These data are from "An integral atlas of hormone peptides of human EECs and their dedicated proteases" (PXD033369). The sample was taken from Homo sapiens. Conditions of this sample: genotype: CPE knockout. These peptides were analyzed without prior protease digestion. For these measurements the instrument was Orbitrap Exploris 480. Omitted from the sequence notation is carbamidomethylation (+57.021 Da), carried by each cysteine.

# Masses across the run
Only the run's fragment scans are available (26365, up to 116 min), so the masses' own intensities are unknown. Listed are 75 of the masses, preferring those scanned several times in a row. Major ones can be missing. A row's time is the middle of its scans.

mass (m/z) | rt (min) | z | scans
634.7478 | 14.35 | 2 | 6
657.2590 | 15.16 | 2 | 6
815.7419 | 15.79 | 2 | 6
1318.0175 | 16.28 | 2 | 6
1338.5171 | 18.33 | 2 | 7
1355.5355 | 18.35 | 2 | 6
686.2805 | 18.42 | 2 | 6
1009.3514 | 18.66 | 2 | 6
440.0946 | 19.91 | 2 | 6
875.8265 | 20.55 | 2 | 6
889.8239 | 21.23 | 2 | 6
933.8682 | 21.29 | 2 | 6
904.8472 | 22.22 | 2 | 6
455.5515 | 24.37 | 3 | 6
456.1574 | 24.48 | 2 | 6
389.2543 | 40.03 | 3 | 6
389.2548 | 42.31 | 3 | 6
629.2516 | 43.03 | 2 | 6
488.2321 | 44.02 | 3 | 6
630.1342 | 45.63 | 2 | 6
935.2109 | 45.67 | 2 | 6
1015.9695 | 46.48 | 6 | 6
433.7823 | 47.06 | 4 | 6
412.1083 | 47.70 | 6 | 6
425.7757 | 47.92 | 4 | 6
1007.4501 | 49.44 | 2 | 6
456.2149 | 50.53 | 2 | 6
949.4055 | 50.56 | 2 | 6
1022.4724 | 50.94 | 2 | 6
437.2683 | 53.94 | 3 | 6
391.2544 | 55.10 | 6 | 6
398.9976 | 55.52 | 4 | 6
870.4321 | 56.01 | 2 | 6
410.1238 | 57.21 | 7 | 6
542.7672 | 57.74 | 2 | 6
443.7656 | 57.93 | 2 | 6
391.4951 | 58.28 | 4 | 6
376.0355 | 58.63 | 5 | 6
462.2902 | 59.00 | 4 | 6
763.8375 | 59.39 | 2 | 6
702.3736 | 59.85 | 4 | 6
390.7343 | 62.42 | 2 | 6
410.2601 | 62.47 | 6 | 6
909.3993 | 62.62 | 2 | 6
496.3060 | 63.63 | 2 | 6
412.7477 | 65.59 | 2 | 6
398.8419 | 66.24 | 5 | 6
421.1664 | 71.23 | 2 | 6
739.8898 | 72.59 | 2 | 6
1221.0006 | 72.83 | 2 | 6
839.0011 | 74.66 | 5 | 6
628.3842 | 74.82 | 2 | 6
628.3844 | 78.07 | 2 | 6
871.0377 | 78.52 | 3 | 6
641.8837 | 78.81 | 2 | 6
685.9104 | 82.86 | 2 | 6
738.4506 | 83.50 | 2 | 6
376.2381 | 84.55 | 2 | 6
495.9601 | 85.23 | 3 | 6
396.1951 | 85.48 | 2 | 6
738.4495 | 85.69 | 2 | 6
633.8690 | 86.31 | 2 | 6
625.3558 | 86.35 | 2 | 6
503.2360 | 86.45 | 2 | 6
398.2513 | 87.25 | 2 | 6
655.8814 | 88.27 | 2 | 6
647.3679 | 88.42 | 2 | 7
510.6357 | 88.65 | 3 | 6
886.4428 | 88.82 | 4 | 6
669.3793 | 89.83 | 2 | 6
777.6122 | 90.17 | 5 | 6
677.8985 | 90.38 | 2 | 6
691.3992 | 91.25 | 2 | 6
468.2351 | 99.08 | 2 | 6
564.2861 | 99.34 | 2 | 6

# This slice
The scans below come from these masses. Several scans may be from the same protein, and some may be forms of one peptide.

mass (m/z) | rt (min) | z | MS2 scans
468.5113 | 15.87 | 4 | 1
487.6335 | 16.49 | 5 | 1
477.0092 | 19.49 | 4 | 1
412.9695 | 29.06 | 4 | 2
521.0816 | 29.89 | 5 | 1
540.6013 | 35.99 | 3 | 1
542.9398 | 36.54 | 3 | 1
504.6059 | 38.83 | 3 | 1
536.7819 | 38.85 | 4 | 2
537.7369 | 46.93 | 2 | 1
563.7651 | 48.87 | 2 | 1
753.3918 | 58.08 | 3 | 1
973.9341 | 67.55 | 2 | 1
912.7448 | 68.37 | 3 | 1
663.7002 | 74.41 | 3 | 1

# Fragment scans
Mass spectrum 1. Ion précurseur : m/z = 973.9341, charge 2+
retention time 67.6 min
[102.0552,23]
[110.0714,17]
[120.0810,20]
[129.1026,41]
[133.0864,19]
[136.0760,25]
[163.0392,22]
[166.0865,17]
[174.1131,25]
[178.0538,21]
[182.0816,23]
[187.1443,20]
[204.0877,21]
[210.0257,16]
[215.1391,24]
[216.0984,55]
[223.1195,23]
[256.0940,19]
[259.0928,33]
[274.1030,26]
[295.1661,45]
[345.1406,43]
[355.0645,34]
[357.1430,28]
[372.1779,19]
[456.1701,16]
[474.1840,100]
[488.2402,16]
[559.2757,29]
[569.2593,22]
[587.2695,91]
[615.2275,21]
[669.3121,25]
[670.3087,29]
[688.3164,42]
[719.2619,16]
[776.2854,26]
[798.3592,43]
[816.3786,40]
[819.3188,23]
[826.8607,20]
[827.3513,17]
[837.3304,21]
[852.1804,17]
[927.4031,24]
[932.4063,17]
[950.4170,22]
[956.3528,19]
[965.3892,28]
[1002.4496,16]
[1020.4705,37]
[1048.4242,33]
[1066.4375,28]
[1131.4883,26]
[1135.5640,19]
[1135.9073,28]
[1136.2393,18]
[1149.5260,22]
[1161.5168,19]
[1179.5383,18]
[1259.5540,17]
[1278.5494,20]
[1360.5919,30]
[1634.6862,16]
Fragment matches:
- 182.0816: y1
- 295.1661: y2
- 669.3121: y6
- 798.3592: y7
- 927.4031: y8
- 1131.4883: y10
- 1259.5540: y11
- 1360.5919: y12
- 216.0984: b2
- 345.1406: b3
- 474.1840: b4
- 587.2695: b5
- 688.3164: b6
- 816.3786: b7
- 1020.4705: b9
- 1149.5260: b10
- 1278.5494: b11
- 456.1701: b4-H2O
- 569.2593: b5-H2O
- 670.3087: b6-H2O
- 1002.4496: b9-H2O
- 1634.6862: b15-H2O
- 559.2757: a5
- 187.1443: internal IT-CO
- 215.1391: internal IT
- 256.0940: internal TGD-H2O
- 259.0928: internal EE
- 274.1030: internal TGD
- 372.1779: internal EEI
- 102.0552: imm(E)
- 120.0810: imm(F)
- 136.0760: imm(Y)
Ranked matches:
  SQEEITQGFEETGDTLY	very high
Source protein: Retinoic acid-induced protein 3 (GPRC5A, Q8NFJ5)

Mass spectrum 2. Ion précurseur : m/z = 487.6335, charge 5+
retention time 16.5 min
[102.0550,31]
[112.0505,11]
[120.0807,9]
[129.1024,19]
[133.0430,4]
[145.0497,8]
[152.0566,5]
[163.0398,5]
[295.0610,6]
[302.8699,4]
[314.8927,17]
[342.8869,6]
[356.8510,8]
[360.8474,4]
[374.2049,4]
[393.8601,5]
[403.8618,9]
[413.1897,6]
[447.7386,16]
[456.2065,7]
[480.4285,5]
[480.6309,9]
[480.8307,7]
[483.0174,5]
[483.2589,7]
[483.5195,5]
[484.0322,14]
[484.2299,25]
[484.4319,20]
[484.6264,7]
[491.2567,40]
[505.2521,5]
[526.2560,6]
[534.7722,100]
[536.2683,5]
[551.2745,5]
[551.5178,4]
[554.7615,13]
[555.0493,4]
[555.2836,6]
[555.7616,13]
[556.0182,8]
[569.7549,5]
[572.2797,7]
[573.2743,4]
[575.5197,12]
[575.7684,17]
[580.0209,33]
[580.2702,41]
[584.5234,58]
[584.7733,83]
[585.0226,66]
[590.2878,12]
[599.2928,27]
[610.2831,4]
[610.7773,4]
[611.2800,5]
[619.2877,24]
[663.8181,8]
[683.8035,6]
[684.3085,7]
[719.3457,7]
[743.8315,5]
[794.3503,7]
Fragment matches:
- 374.2049: y5^2
- 447.7386: y6^2
- 491.2567: y7^2
- 534.7722: y8^2
- 356.8510: y8^3
- 599.2928: y9^2
- 663.8181: y10^2
- 743.8315: y11^2
- 794.3503: y12^2
- 572.2797: b5
- 719.3457: b6
- 554.7615: b9^2
- 619.2877: b10^2
- 413.1897: b10^3
- 683.8035: b11^2
- 456.2065: b11^3
- 526.2560: y8-NH3^2
- 590.2878: y9-H2O^2
- 610.2831: b10-H2O^2
- 610.7773: b10-NH3^2
- 484.0322: parent-H2O^5
- 484.2299: parent-NH3^5
- 505.2521: internal RSNF
- 102.0550: imm(E)
- 120.0807: imm(F)
- 133.0430: imm(C(cam))
- 484.4319: parent-NH3^5+i
- 611.2800: b10-NH3^2+i
- 684.3085: b11^2+i
Ranked matches:
  VDRSNFKTCEESSFCKRQR	very high
Source protein: Neutral alpha-glucosidase AB (GANAB, Q14697)

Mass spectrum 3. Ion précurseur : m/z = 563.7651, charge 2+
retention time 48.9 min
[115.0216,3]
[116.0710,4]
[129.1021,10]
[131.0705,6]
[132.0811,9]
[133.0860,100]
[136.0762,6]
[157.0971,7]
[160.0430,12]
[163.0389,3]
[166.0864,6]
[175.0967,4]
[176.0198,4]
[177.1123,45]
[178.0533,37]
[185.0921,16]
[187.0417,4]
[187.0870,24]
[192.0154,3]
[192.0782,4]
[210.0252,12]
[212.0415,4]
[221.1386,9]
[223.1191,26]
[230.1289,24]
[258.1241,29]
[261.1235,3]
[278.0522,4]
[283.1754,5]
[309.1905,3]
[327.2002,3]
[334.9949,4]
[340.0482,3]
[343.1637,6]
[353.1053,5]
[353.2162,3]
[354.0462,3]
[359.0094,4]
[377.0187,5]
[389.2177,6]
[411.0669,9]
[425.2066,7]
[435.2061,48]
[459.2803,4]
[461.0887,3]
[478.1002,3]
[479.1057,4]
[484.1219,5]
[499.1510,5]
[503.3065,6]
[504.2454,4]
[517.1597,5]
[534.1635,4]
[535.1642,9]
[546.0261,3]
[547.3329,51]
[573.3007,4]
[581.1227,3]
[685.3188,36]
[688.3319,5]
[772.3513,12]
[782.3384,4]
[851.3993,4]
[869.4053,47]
Fragment matches:
- 425.2066: y3
- 685.3188: y5
- 343.1637: y5^2
- 772.3513: y6
- 869.4053: y7
- 435.2061: y7^2
- 258.1241: b2
- 851.3993: y7-H2O
- 230.1289: a2
- 389.2177: internal PYK
- 504.2454: internal PYKD
- 573.3007: internal PSPYK
- 688.3319: internal PSPYKD
- 136.0762: imm(Y)
Ranked matches:
  AWPSPYKDY	very high
Source protein: Retinoic acid-induced protein 3 (GPRC5A, Q8NFJ5)

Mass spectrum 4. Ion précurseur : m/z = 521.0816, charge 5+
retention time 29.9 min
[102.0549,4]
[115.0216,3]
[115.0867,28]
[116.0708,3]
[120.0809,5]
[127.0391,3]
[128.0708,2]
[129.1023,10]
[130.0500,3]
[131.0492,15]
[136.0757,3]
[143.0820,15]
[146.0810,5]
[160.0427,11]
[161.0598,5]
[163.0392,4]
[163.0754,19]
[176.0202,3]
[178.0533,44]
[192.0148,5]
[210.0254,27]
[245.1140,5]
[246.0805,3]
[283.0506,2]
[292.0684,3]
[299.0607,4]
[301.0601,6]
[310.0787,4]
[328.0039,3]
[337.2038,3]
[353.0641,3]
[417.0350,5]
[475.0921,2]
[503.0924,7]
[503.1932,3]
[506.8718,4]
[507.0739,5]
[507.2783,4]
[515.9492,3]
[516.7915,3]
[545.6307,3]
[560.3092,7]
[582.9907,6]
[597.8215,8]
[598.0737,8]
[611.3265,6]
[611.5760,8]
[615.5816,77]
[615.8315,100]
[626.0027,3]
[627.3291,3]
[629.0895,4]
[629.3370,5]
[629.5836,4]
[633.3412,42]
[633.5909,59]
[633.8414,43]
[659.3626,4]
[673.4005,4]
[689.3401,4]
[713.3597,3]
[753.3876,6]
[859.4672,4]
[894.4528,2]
Fragment matches:
- 560.3092: y4
- 673.4005: y5
- 337.2038: y5^2
- 859.4672: y7
- 689.3401: y11^2
- 753.3876: y12^2
- 582.9907: y14^3
- 626.0027: y15^3
- 506.8718: y22^5
- 143.0820: b2
- 627.3291: b7
- 115.0867: a2
- 102.0549: imm(E)
- 120.0809: imm(F)
- 507.0739: y22^5+i
- 507.2783: y22^5+2i
Ranked matches:
  AAAERGAVELKKNEFQGELEKQR	high
Source protein: Golgi membrane protein 1 (GOLM1, Q8NBJ4)

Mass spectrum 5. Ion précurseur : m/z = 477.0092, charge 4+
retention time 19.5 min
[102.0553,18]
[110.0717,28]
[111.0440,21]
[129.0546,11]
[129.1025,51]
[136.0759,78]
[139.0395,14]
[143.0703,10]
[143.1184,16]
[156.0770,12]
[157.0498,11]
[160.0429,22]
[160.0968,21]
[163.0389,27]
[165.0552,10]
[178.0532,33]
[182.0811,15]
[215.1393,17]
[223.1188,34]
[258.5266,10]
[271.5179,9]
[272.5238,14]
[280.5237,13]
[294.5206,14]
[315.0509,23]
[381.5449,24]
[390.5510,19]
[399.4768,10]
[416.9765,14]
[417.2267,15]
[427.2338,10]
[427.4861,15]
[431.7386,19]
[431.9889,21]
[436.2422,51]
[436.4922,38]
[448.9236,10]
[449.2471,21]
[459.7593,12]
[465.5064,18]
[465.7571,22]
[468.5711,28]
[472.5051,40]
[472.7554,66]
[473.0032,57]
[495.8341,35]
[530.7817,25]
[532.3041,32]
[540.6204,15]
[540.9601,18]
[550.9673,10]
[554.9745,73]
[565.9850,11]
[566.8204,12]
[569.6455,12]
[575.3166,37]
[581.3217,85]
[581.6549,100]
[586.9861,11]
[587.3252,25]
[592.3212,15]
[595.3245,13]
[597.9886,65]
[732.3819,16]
Fragment matches:
- 182.0811: y1
- 595.3245: y4
- 732.3819: y5
- 540.6204: y13^3
- 449.2471: b8^2
- 530.7817: b9^2
- 587.3252: b10^2
- 532.3041: b13^3
- 575.3166: b14^3
- 102.0553: a1
- 472.5051: parent-H2O^4
- 472.7554: parent-NH3^4
- 110.0717: imm(H)
- 136.0759: imm(Y)
- 473.0032: parent-NH3^4+i
- 540.9601: y13^3+i
Ranked matches:
  [Acetyl]-SRPSSRAIYLHRKEY	very high
Source protein: Epidermal growth factor receptor kinase substrate 8-like protein 3 (EPS8L3, Q8TE67)

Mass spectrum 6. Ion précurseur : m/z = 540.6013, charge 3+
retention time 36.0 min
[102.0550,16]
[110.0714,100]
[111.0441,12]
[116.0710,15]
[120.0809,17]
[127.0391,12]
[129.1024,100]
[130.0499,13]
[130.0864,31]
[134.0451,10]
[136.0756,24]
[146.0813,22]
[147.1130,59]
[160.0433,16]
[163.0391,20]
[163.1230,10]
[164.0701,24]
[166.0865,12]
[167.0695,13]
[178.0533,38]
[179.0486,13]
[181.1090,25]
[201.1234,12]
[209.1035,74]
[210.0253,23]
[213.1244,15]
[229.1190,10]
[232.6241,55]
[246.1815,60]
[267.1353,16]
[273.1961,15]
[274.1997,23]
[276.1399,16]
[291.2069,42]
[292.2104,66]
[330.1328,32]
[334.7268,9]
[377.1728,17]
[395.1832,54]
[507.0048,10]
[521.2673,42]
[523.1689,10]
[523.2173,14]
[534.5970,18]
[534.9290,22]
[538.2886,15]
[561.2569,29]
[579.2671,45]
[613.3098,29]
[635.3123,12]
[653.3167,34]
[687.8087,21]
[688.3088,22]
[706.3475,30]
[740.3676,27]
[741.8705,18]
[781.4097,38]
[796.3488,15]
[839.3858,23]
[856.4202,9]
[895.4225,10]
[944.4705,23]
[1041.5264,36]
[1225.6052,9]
Fragment matches:
- 147.1130: y1
- 246.1815: y2
- 538.2886: y4
- 653.3167: y5
- 781.4097: y6
- 944.4705: y7
- 1041.5264: y8
- 521.2673: y8^2
- 1225.6052: y10
- 613.3098: y10^2
- 706.3475: y11^2
- 741.8705: y12^2
- 209.1035: b2
- 395.1832: b3
- 579.2671: b5
- 839.3858: b7
- 687.8087: b11^2
- 129.1024: y1-H2O
- 130.0864: y1-NH3
- 377.1728: b3-H2O
- 561.2569: b5-H2O
- 181.1090: a2
- 534.5970: parent-H2O^3
- 534.9290: parent-NH3^3
- 201.1234: internal EV-CO
- 229.1190: internal EV
- 796.3488: internal PYKDYE
- 102.0550: imm(E)
- 110.0714: imm(H)
- 136.0756: imm(Y)
- 688.3088: b11^2+i
Ranked matches:
  HAWPSPYKDYEVK	very high
Source protein: Retinoic acid-induced protein 3 (GPRC5A, Q8NFJ5)

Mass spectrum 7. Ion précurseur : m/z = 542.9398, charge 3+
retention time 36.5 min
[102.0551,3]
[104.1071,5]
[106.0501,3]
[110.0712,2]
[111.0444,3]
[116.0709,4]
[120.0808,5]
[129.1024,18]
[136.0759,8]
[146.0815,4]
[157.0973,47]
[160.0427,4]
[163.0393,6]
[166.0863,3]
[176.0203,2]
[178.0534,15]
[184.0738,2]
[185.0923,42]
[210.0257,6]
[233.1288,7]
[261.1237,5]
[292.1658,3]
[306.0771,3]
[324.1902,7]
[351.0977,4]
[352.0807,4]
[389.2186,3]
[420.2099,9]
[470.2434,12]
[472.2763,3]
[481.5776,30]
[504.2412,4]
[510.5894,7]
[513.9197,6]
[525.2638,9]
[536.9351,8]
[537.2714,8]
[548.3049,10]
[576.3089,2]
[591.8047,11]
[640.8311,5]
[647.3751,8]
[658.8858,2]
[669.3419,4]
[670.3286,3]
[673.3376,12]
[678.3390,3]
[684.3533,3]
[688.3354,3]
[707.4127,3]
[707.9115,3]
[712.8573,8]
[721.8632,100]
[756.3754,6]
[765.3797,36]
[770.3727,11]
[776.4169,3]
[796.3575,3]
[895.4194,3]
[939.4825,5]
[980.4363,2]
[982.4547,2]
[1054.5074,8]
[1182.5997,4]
Fragment matches:
- 106.0501: y1
- 420.2099: y4
- 548.3049: y5
- 647.3751: y6
- 324.1902: y6^2
- 776.4169: y7
- 939.4825: y8
- 470.2434: y8^2
- 1054.5074: y9
- 1182.5997: y10
- 591.8047: y10^2
- 673.3376: y11^2
- 721.8632: y12^2
- 481.5776: y12^3
- 765.3797: y13^2
- 510.5894: y13^3
- 185.0923: b2
- 688.3354: b6
- 980.4363: b8
- 712.8573: y12-H2O^2
- 756.3754: y13-H2O^2
- 157.0973: a2
- 536.9351: parent-H2O^3
- 233.1288: internal PY-CO
- 261.1237: internal PY
- 292.1658: internal YK
- 389.2186: internal PYK
- 796.3575: internal PYKDYE
- 102.0551: imm(E)
- 136.0759: imm(Y)
- 537.2714: parent-H2O^3+i
Ranked matches:
  PSPYKDYEVKKEGS	very high
Source protein: Retinoic acid-induced protein 3 (GPRC5A, Q8NFJ5)

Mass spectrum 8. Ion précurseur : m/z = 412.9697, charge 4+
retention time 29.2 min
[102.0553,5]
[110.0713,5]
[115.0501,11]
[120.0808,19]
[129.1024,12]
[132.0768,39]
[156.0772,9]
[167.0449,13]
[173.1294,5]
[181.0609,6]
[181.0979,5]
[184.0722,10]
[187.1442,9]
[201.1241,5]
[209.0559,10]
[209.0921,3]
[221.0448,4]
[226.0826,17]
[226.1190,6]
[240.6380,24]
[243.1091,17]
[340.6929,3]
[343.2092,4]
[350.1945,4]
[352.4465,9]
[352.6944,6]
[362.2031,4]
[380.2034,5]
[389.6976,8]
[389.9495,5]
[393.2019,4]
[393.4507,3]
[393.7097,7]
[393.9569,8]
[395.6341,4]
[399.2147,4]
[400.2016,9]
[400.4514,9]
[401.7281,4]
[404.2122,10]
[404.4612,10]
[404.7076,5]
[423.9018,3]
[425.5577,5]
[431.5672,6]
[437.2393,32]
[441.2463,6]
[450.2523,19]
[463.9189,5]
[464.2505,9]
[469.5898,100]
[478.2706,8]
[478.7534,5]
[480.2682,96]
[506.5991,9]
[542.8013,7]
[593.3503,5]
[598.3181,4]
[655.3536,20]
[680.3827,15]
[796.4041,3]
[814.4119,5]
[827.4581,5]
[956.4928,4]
Fragment matches:
- 156.0772: y1
- 480.2682: y4
- 240.6380: y4^2
- 593.3503: y5
- 680.3827: y6
- 340.6929: y6^2
- 827.4581: y7
- 956.4928: y8
- 478.7534: y8^2
- 542.8013: y9^2
- 362.2031: y9^3
- 655.3536: y11^2
- 437.2393: y11^3
- 469.5898: y12^3
- 352.4465: y12^4
- 243.1091: b2
- 598.3181: y10-NH3^2
- 226.0826: b2-NH3
- 173.1294: internal SI-CO
- 201.1241: internal SI
- 226.1190: internal QP
- 102.0553: imm(E)
- 110.0713: imm(H)
- 120.0808: imm(F)
- 352.6944: y12^4+i
Ranked matches:
  NQPPQKEFSIPRAH	very high
Source protein: Retinoic acid-induced protein 3 (GPRC5A, Q8NFJ5)

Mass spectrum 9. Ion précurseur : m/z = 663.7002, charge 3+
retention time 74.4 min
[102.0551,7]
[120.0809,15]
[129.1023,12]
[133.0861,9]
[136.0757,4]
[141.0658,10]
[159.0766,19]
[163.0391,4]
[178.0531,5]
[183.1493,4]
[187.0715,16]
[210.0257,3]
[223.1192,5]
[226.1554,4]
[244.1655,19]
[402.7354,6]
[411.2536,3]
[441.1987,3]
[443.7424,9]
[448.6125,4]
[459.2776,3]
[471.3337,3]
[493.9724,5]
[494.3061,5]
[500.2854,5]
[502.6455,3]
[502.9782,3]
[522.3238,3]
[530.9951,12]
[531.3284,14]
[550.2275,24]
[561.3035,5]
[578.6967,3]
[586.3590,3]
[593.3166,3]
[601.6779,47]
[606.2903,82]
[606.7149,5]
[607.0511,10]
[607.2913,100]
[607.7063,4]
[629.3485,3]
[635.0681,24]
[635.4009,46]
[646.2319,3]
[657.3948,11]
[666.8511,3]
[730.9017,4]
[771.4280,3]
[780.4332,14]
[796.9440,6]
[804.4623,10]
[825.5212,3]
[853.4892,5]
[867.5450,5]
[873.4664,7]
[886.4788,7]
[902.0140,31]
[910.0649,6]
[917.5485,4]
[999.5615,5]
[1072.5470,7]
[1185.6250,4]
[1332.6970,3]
Fragment matches:
- 244.1655: y2
- 471.3337: y4
- 586.3590: y5
- 657.3948: y6
- 804.4623: y7
- 402.7354: y7^2
- 917.5485: y8
- 459.2776: y8^2
- 796.9440: y14^2
- 853.4892: y15^2
- 902.0140: y16^2
- 601.6779: y16^3
- 187.0715: b2
- 1072.5470: b10
- 1185.6250: b11
- 593.3166: b11^2
- 1332.6970: b12
- 666.8511: b12^2
- 873.4664: b16^2
- 129.1023: y1-H2O
- 226.1554: y2-H2O
- 159.0766: a2
- 102.0551: imm(E)
- 120.0809: imm(F)
Ranked matches:
  GEPLGRVSFELFADKVPK	very high
Source protein: Peptidyl-prolyl cis-trans isomerase A (PPIA, P62937)

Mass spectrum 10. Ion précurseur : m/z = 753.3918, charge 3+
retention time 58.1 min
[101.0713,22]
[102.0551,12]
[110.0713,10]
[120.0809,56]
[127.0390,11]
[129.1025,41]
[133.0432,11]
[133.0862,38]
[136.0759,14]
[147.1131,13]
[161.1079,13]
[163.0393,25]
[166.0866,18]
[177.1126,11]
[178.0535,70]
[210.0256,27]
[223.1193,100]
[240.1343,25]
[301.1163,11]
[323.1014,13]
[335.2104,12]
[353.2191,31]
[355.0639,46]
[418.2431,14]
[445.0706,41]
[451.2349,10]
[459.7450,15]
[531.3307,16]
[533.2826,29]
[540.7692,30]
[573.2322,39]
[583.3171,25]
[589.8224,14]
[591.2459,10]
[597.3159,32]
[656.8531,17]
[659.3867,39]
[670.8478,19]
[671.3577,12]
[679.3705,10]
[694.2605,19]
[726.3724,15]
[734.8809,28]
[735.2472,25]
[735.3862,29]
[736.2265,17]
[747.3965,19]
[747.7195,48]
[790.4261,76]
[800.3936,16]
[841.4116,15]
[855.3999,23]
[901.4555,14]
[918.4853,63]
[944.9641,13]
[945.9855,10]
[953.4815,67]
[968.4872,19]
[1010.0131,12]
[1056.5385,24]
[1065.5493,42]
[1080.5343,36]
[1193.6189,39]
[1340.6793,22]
Fragment matches:
- 147.1131: y1
- 418.2431: y3
- 531.3307: y4
- 659.3867: y5
- 790.4261: y6
- 918.4853: y7
- 459.7450: y7^2
- 1065.5493: y8
- 533.2826: y8^2
- 589.8224: y9^2
- 953.4815: y15^2
- 1010.0131: y16^2
- 240.1343: b2
- 353.2191: b3
- 177.1126: b3^2
- 1080.5343: b9
- 540.7692: b9^2
- 1193.6189: b10
- 597.3159: b10^2
- 1340.6793: b11
- 670.8478: b11^2
- 734.8809: b12^2
- 800.3936: b13^2
- 1056.5385: b17^2
- 129.1025: y1-H2O
- 901.4555: y7-NH3
- 451.2349: y7-NH3^2
- 944.9641: y15-NH3^2
- 335.2104: b3-H2O
- 726.3724: b12-NH3^2
- 747.3965: parent-H2O^3
- 747.7195: parent-NH3^3
- 101.0713: imm(Q)
- 102.0551: imm(E)
- 120.0809: imm(F)
- 735.3862: b12^2+i
Ranked matches:
  [Gln->pyro-Glu]-QKLPTRDEELFQMQIRDK	very high
Source protein: Protein NDNF (NDNF, Q8TB73)

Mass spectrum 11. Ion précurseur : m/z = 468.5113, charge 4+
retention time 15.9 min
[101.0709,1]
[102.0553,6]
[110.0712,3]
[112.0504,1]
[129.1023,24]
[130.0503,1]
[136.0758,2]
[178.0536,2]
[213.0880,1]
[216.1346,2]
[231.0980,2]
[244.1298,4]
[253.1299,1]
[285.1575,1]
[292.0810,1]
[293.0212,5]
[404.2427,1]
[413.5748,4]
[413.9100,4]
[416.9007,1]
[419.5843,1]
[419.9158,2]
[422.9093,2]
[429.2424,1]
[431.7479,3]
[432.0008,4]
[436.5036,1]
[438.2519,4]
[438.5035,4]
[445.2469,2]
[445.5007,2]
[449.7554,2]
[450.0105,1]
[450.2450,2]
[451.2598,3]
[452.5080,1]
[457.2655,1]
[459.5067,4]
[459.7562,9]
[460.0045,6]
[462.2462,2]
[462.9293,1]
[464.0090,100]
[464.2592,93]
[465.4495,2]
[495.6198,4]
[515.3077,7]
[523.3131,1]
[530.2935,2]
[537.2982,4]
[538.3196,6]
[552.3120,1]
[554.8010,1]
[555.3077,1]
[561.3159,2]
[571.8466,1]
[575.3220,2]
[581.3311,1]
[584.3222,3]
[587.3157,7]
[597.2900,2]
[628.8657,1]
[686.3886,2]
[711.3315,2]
Fragment matches:
- 244.1298: y3
- 530.2935: y6
- 587.3157: y7
- 686.3886: y8
- 451.2598: y10^2
- 515.3077: y11^2
- 571.8466: y12^2
- 628.8657: y13^2
- 419.5843: y13^3
- 495.6198: y15^3
- 538.3196: y16^3
- 581.3311: y17^3
- 285.1575: y7-H2O^2
- 597.2900: b5-H2O
- 711.3315: b6-H2O
- 584.3222: b10-H2O^2
- 102.0553: a1
- 231.0980: a2
- 464.0090: parent-H2O^4
- 464.2592: parent-NH3^4
- 216.1346: internal KS
- 419.9158: y13^3+i
Ranked matches:
  EEKVENLKSKVGGTKPAG	very high
Source protein: Tumor protein D52 (TPD52, P55327)

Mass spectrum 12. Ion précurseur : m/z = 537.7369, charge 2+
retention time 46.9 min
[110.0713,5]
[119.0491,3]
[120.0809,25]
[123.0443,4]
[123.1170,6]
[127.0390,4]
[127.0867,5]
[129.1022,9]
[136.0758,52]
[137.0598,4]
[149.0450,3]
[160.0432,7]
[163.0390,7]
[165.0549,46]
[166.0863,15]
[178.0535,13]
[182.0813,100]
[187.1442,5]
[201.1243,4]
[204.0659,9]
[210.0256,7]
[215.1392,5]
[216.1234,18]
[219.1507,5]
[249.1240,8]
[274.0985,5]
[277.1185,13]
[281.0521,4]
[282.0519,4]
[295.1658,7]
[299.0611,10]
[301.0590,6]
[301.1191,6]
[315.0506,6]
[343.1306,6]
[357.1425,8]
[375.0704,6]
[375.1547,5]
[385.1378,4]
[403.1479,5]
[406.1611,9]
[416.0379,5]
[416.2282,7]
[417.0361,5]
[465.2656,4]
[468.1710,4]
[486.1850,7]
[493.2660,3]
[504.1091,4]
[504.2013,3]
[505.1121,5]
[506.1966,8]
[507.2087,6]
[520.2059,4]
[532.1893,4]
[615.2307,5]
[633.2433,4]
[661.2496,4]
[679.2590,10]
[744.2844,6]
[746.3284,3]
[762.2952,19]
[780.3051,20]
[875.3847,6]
Relative to scan 1, this peptide measures about 872.39 Da lighter. Recurring here: scan 1's y1 and y2. Shifted by that mass: that scan's b11 to 406.1611 (b3 here).
Fragment matches:
- 182.0813: y1
- 295.1658: y2
- 277.1185: b2
- 406.1611: b3
- 507.2087: b4
- 679.2590: b6
- 780.3051: b7
- 661.2496: b6-H2O
- 762.2952: b7-H2O
- 875.3847: b8-H2O
- 249.1240: a2
- 187.1442: internal TL-CO
- 215.1392: internal TL
- 403.1479: internal ETGD
- 120.0809: imm(F)
- 136.0758: imm(Y)
Ranked matches:
  FEETGDTLY	very high
Source protein: Retinoic acid-induced protein 3 (GPRC5A, Q8NFJ5)

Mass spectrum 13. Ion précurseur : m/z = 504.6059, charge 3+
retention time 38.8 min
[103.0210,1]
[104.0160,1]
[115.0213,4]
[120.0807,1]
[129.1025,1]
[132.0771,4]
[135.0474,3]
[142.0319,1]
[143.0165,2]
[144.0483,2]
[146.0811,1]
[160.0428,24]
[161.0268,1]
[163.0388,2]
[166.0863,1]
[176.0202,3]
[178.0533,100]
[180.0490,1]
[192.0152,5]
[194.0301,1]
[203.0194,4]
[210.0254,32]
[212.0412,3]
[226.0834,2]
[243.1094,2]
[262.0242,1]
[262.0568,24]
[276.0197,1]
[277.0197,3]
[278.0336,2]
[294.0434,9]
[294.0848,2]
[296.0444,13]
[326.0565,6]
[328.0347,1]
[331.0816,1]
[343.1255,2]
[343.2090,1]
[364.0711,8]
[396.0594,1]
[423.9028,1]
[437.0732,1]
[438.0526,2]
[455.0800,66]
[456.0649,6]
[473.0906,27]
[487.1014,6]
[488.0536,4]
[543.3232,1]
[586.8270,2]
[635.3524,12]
Against scan 8, this peptide measures about 137.05 Da lighter. Shared peaks include that scan's b2. Shifted by that mass, divided by the ion's charge: that scan's y4 to 343.2090 (y3 here), y6 to 543.3232 (y5 here), y11^2 to 586.8270 (y10^2 here), y12^3 to 423.9028 (y11^3 here).
Fragment matches:
- 343.2090: y3
- 543.3232: y5
- 586.8270: y10^2
- 635.3524: y11^2
- 423.9028: y11^3
- 243.1094: b2
- 226.0834: b2-NH3
- 120.0807: imm(F)
Ranked matches:
  NQPPQKEFSIPRA	high
Source protein: Retinoic acid-induced protein 3 (GPRC5A, Q8NFJ5)

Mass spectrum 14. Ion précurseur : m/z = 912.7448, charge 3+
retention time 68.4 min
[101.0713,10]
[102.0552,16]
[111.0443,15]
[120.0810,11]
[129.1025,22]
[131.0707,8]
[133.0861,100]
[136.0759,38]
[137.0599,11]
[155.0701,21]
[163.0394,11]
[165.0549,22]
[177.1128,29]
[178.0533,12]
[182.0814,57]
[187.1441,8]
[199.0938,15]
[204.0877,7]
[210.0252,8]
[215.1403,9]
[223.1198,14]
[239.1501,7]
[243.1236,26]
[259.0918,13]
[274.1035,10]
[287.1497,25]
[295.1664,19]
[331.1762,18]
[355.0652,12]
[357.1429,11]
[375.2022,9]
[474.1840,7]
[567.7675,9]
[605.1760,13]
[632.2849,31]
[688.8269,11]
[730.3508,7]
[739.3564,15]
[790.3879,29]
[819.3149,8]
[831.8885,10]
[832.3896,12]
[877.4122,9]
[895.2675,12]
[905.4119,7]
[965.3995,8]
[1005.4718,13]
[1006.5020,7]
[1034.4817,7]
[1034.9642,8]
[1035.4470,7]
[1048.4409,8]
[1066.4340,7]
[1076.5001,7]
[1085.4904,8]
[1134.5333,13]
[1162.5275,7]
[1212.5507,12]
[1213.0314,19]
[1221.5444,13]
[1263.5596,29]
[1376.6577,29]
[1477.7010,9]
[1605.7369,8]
Relative to scan 1, this peptide measures about 789.36 Da heavier. Recurring here: scan 1's y1 and y2. Moved by the same mass: that scan's b2 to 1005.4718 (b9 here), b4 to 1263.5596 (b11 here), b5 to 1376.6577 (b12 here), b6 to 1477.7010 (b13 here), b7 to 1605.7369 (b14 here).
Fragment matches:
- 182.0814: y1
- 295.1664: y2
- 790.3879: b7
- 877.4122: b8
- 1005.4718: b9
- 1134.5333: b10
- 567.7675: b10^2
- 1263.5596: b11
- 632.2849: b11^2
- 1376.6577: b12
- 688.8269: b12^2
- 1477.7010: b13
- 739.3564: b13^2
- 1605.7369: b14
- 831.8885: b15^2
- 905.4119: b16^2
- 1034.4817: b18^2
- 1221.5444: b22^2
- 730.3508: b13-H2O^2
- 1212.5507: b22-H2O^2
- 1213.0314: b22-NH3^2
- 129.1025: a2
- 187.1441: internal IT-CO
- 215.1403: internal IT
- 259.0918: internal EE
- 274.1035: internal TGD
- 474.1840: internal SQEE
- 101.0713: imm(Q)
- 102.0552: imm(E)
- 120.0810: imm(F)
- 136.0759: imm(Y)
- 832.3896: b15^2+i
Ranked matches:
  GVENRAYSQEEITQGFEETGDTLY	very high
Source protein: Retinoic acid-induced protein 3 (GPRC5A, Q8NFJ5)

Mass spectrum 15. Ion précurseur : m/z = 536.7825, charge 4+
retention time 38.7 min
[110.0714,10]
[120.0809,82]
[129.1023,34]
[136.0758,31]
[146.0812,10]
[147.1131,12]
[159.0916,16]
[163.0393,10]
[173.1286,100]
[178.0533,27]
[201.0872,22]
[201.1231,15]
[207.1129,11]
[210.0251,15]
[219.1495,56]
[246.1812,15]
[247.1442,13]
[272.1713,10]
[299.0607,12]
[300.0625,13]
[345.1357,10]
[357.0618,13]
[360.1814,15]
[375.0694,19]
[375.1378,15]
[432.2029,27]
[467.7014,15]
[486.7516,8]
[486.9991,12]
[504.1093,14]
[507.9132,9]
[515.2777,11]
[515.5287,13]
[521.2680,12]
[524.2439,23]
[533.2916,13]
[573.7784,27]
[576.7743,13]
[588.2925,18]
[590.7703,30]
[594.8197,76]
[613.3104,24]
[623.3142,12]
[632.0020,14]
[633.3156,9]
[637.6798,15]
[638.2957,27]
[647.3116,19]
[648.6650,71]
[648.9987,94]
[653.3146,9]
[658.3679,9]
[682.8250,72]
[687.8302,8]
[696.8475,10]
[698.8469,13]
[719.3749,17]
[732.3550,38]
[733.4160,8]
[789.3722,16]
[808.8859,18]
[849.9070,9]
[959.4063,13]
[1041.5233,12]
Compared with scan 6, this peptide measures about 524.32 Da heavier. Shared peaks include scan 6's y1, y2, y5, y8, y8^2 and y10^2. Shifted by that mass: scan 6's b2 to 733.4160 (b7 here).
Fragment matches:
- 147.1131: y1
- 246.1812: y2
- 653.3146: y5
- 1041.5233: y8
- 521.2680: y8^2
- 613.3104: y10^2
- 648.6650: y16^3
- 486.7516: y16^4
- 201.1231: b2
- 733.4160: b7
- 129.1023: y1-H2O
- 173.1286: a2
- 533.2916: internal PRAHA
- 719.3749: internal PRAHAW
- 110.0714: imm(H)
- 136.0758: imm(Y)
- 159.0916: imm(W)
- 486.9991: y16^4+i
- 648.9987: y16^3+i
Ranked matches:
  SIPRAHAWPSPYKDYEVK	high
Source protein: Retinoic acid-induced protein 3 (GPRC5A, Q8NFJ5)

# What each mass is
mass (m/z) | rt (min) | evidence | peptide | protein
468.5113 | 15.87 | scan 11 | EEKVENLKSKVGGTKPAG | TPD52
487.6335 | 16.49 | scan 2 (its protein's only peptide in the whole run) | VDRSNFKTCEESSFCKRQR | GANAB (rests on one peptide)
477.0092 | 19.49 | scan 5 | [Acetyl]-SRPSSRAIYLHRKEY | EPS8L3
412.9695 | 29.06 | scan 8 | NQPPQKEFSIPRAH | GPRC5A
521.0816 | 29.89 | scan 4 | AAAERGAVELKKNEFQGELEKQR | GOLM1
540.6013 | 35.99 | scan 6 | HAWPSPYKDYEVK | GPRC5A
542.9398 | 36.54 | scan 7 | PSPYKDYEVKKEGS | GPRC5A
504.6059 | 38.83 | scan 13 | NQPPQKEFSIPRA | GPRC5A
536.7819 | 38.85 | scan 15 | SIPRAHAWPSPYKDYEVK | GPRC5A
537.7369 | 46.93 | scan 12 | FEETGDTLY | GPRC5A
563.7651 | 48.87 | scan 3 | AWPSPYKDY | GPRC5A
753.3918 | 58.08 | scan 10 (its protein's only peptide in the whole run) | [Gln->pyro-Glu]-QKLPTRDEELFQMQIRDK | NDNF (rests on one peptide)
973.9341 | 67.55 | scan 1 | SQEEITQGFEETGDTLY | GPRC5A
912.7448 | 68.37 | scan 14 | GVENRAYSQEEITQGFEETGDTLY | GPRC5A
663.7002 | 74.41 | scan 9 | GEPLGRVSFELFADKVPK | PPIA

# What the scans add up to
- Scans 1, 3, 6, 7, 8, 12, 13, 14 and 15: 9 peptides of Retinoic acid-induced protein 3 (GPRC5A, Q8NFJ5). These scans cover residues 294-317 and 328-357 of its 357 residues.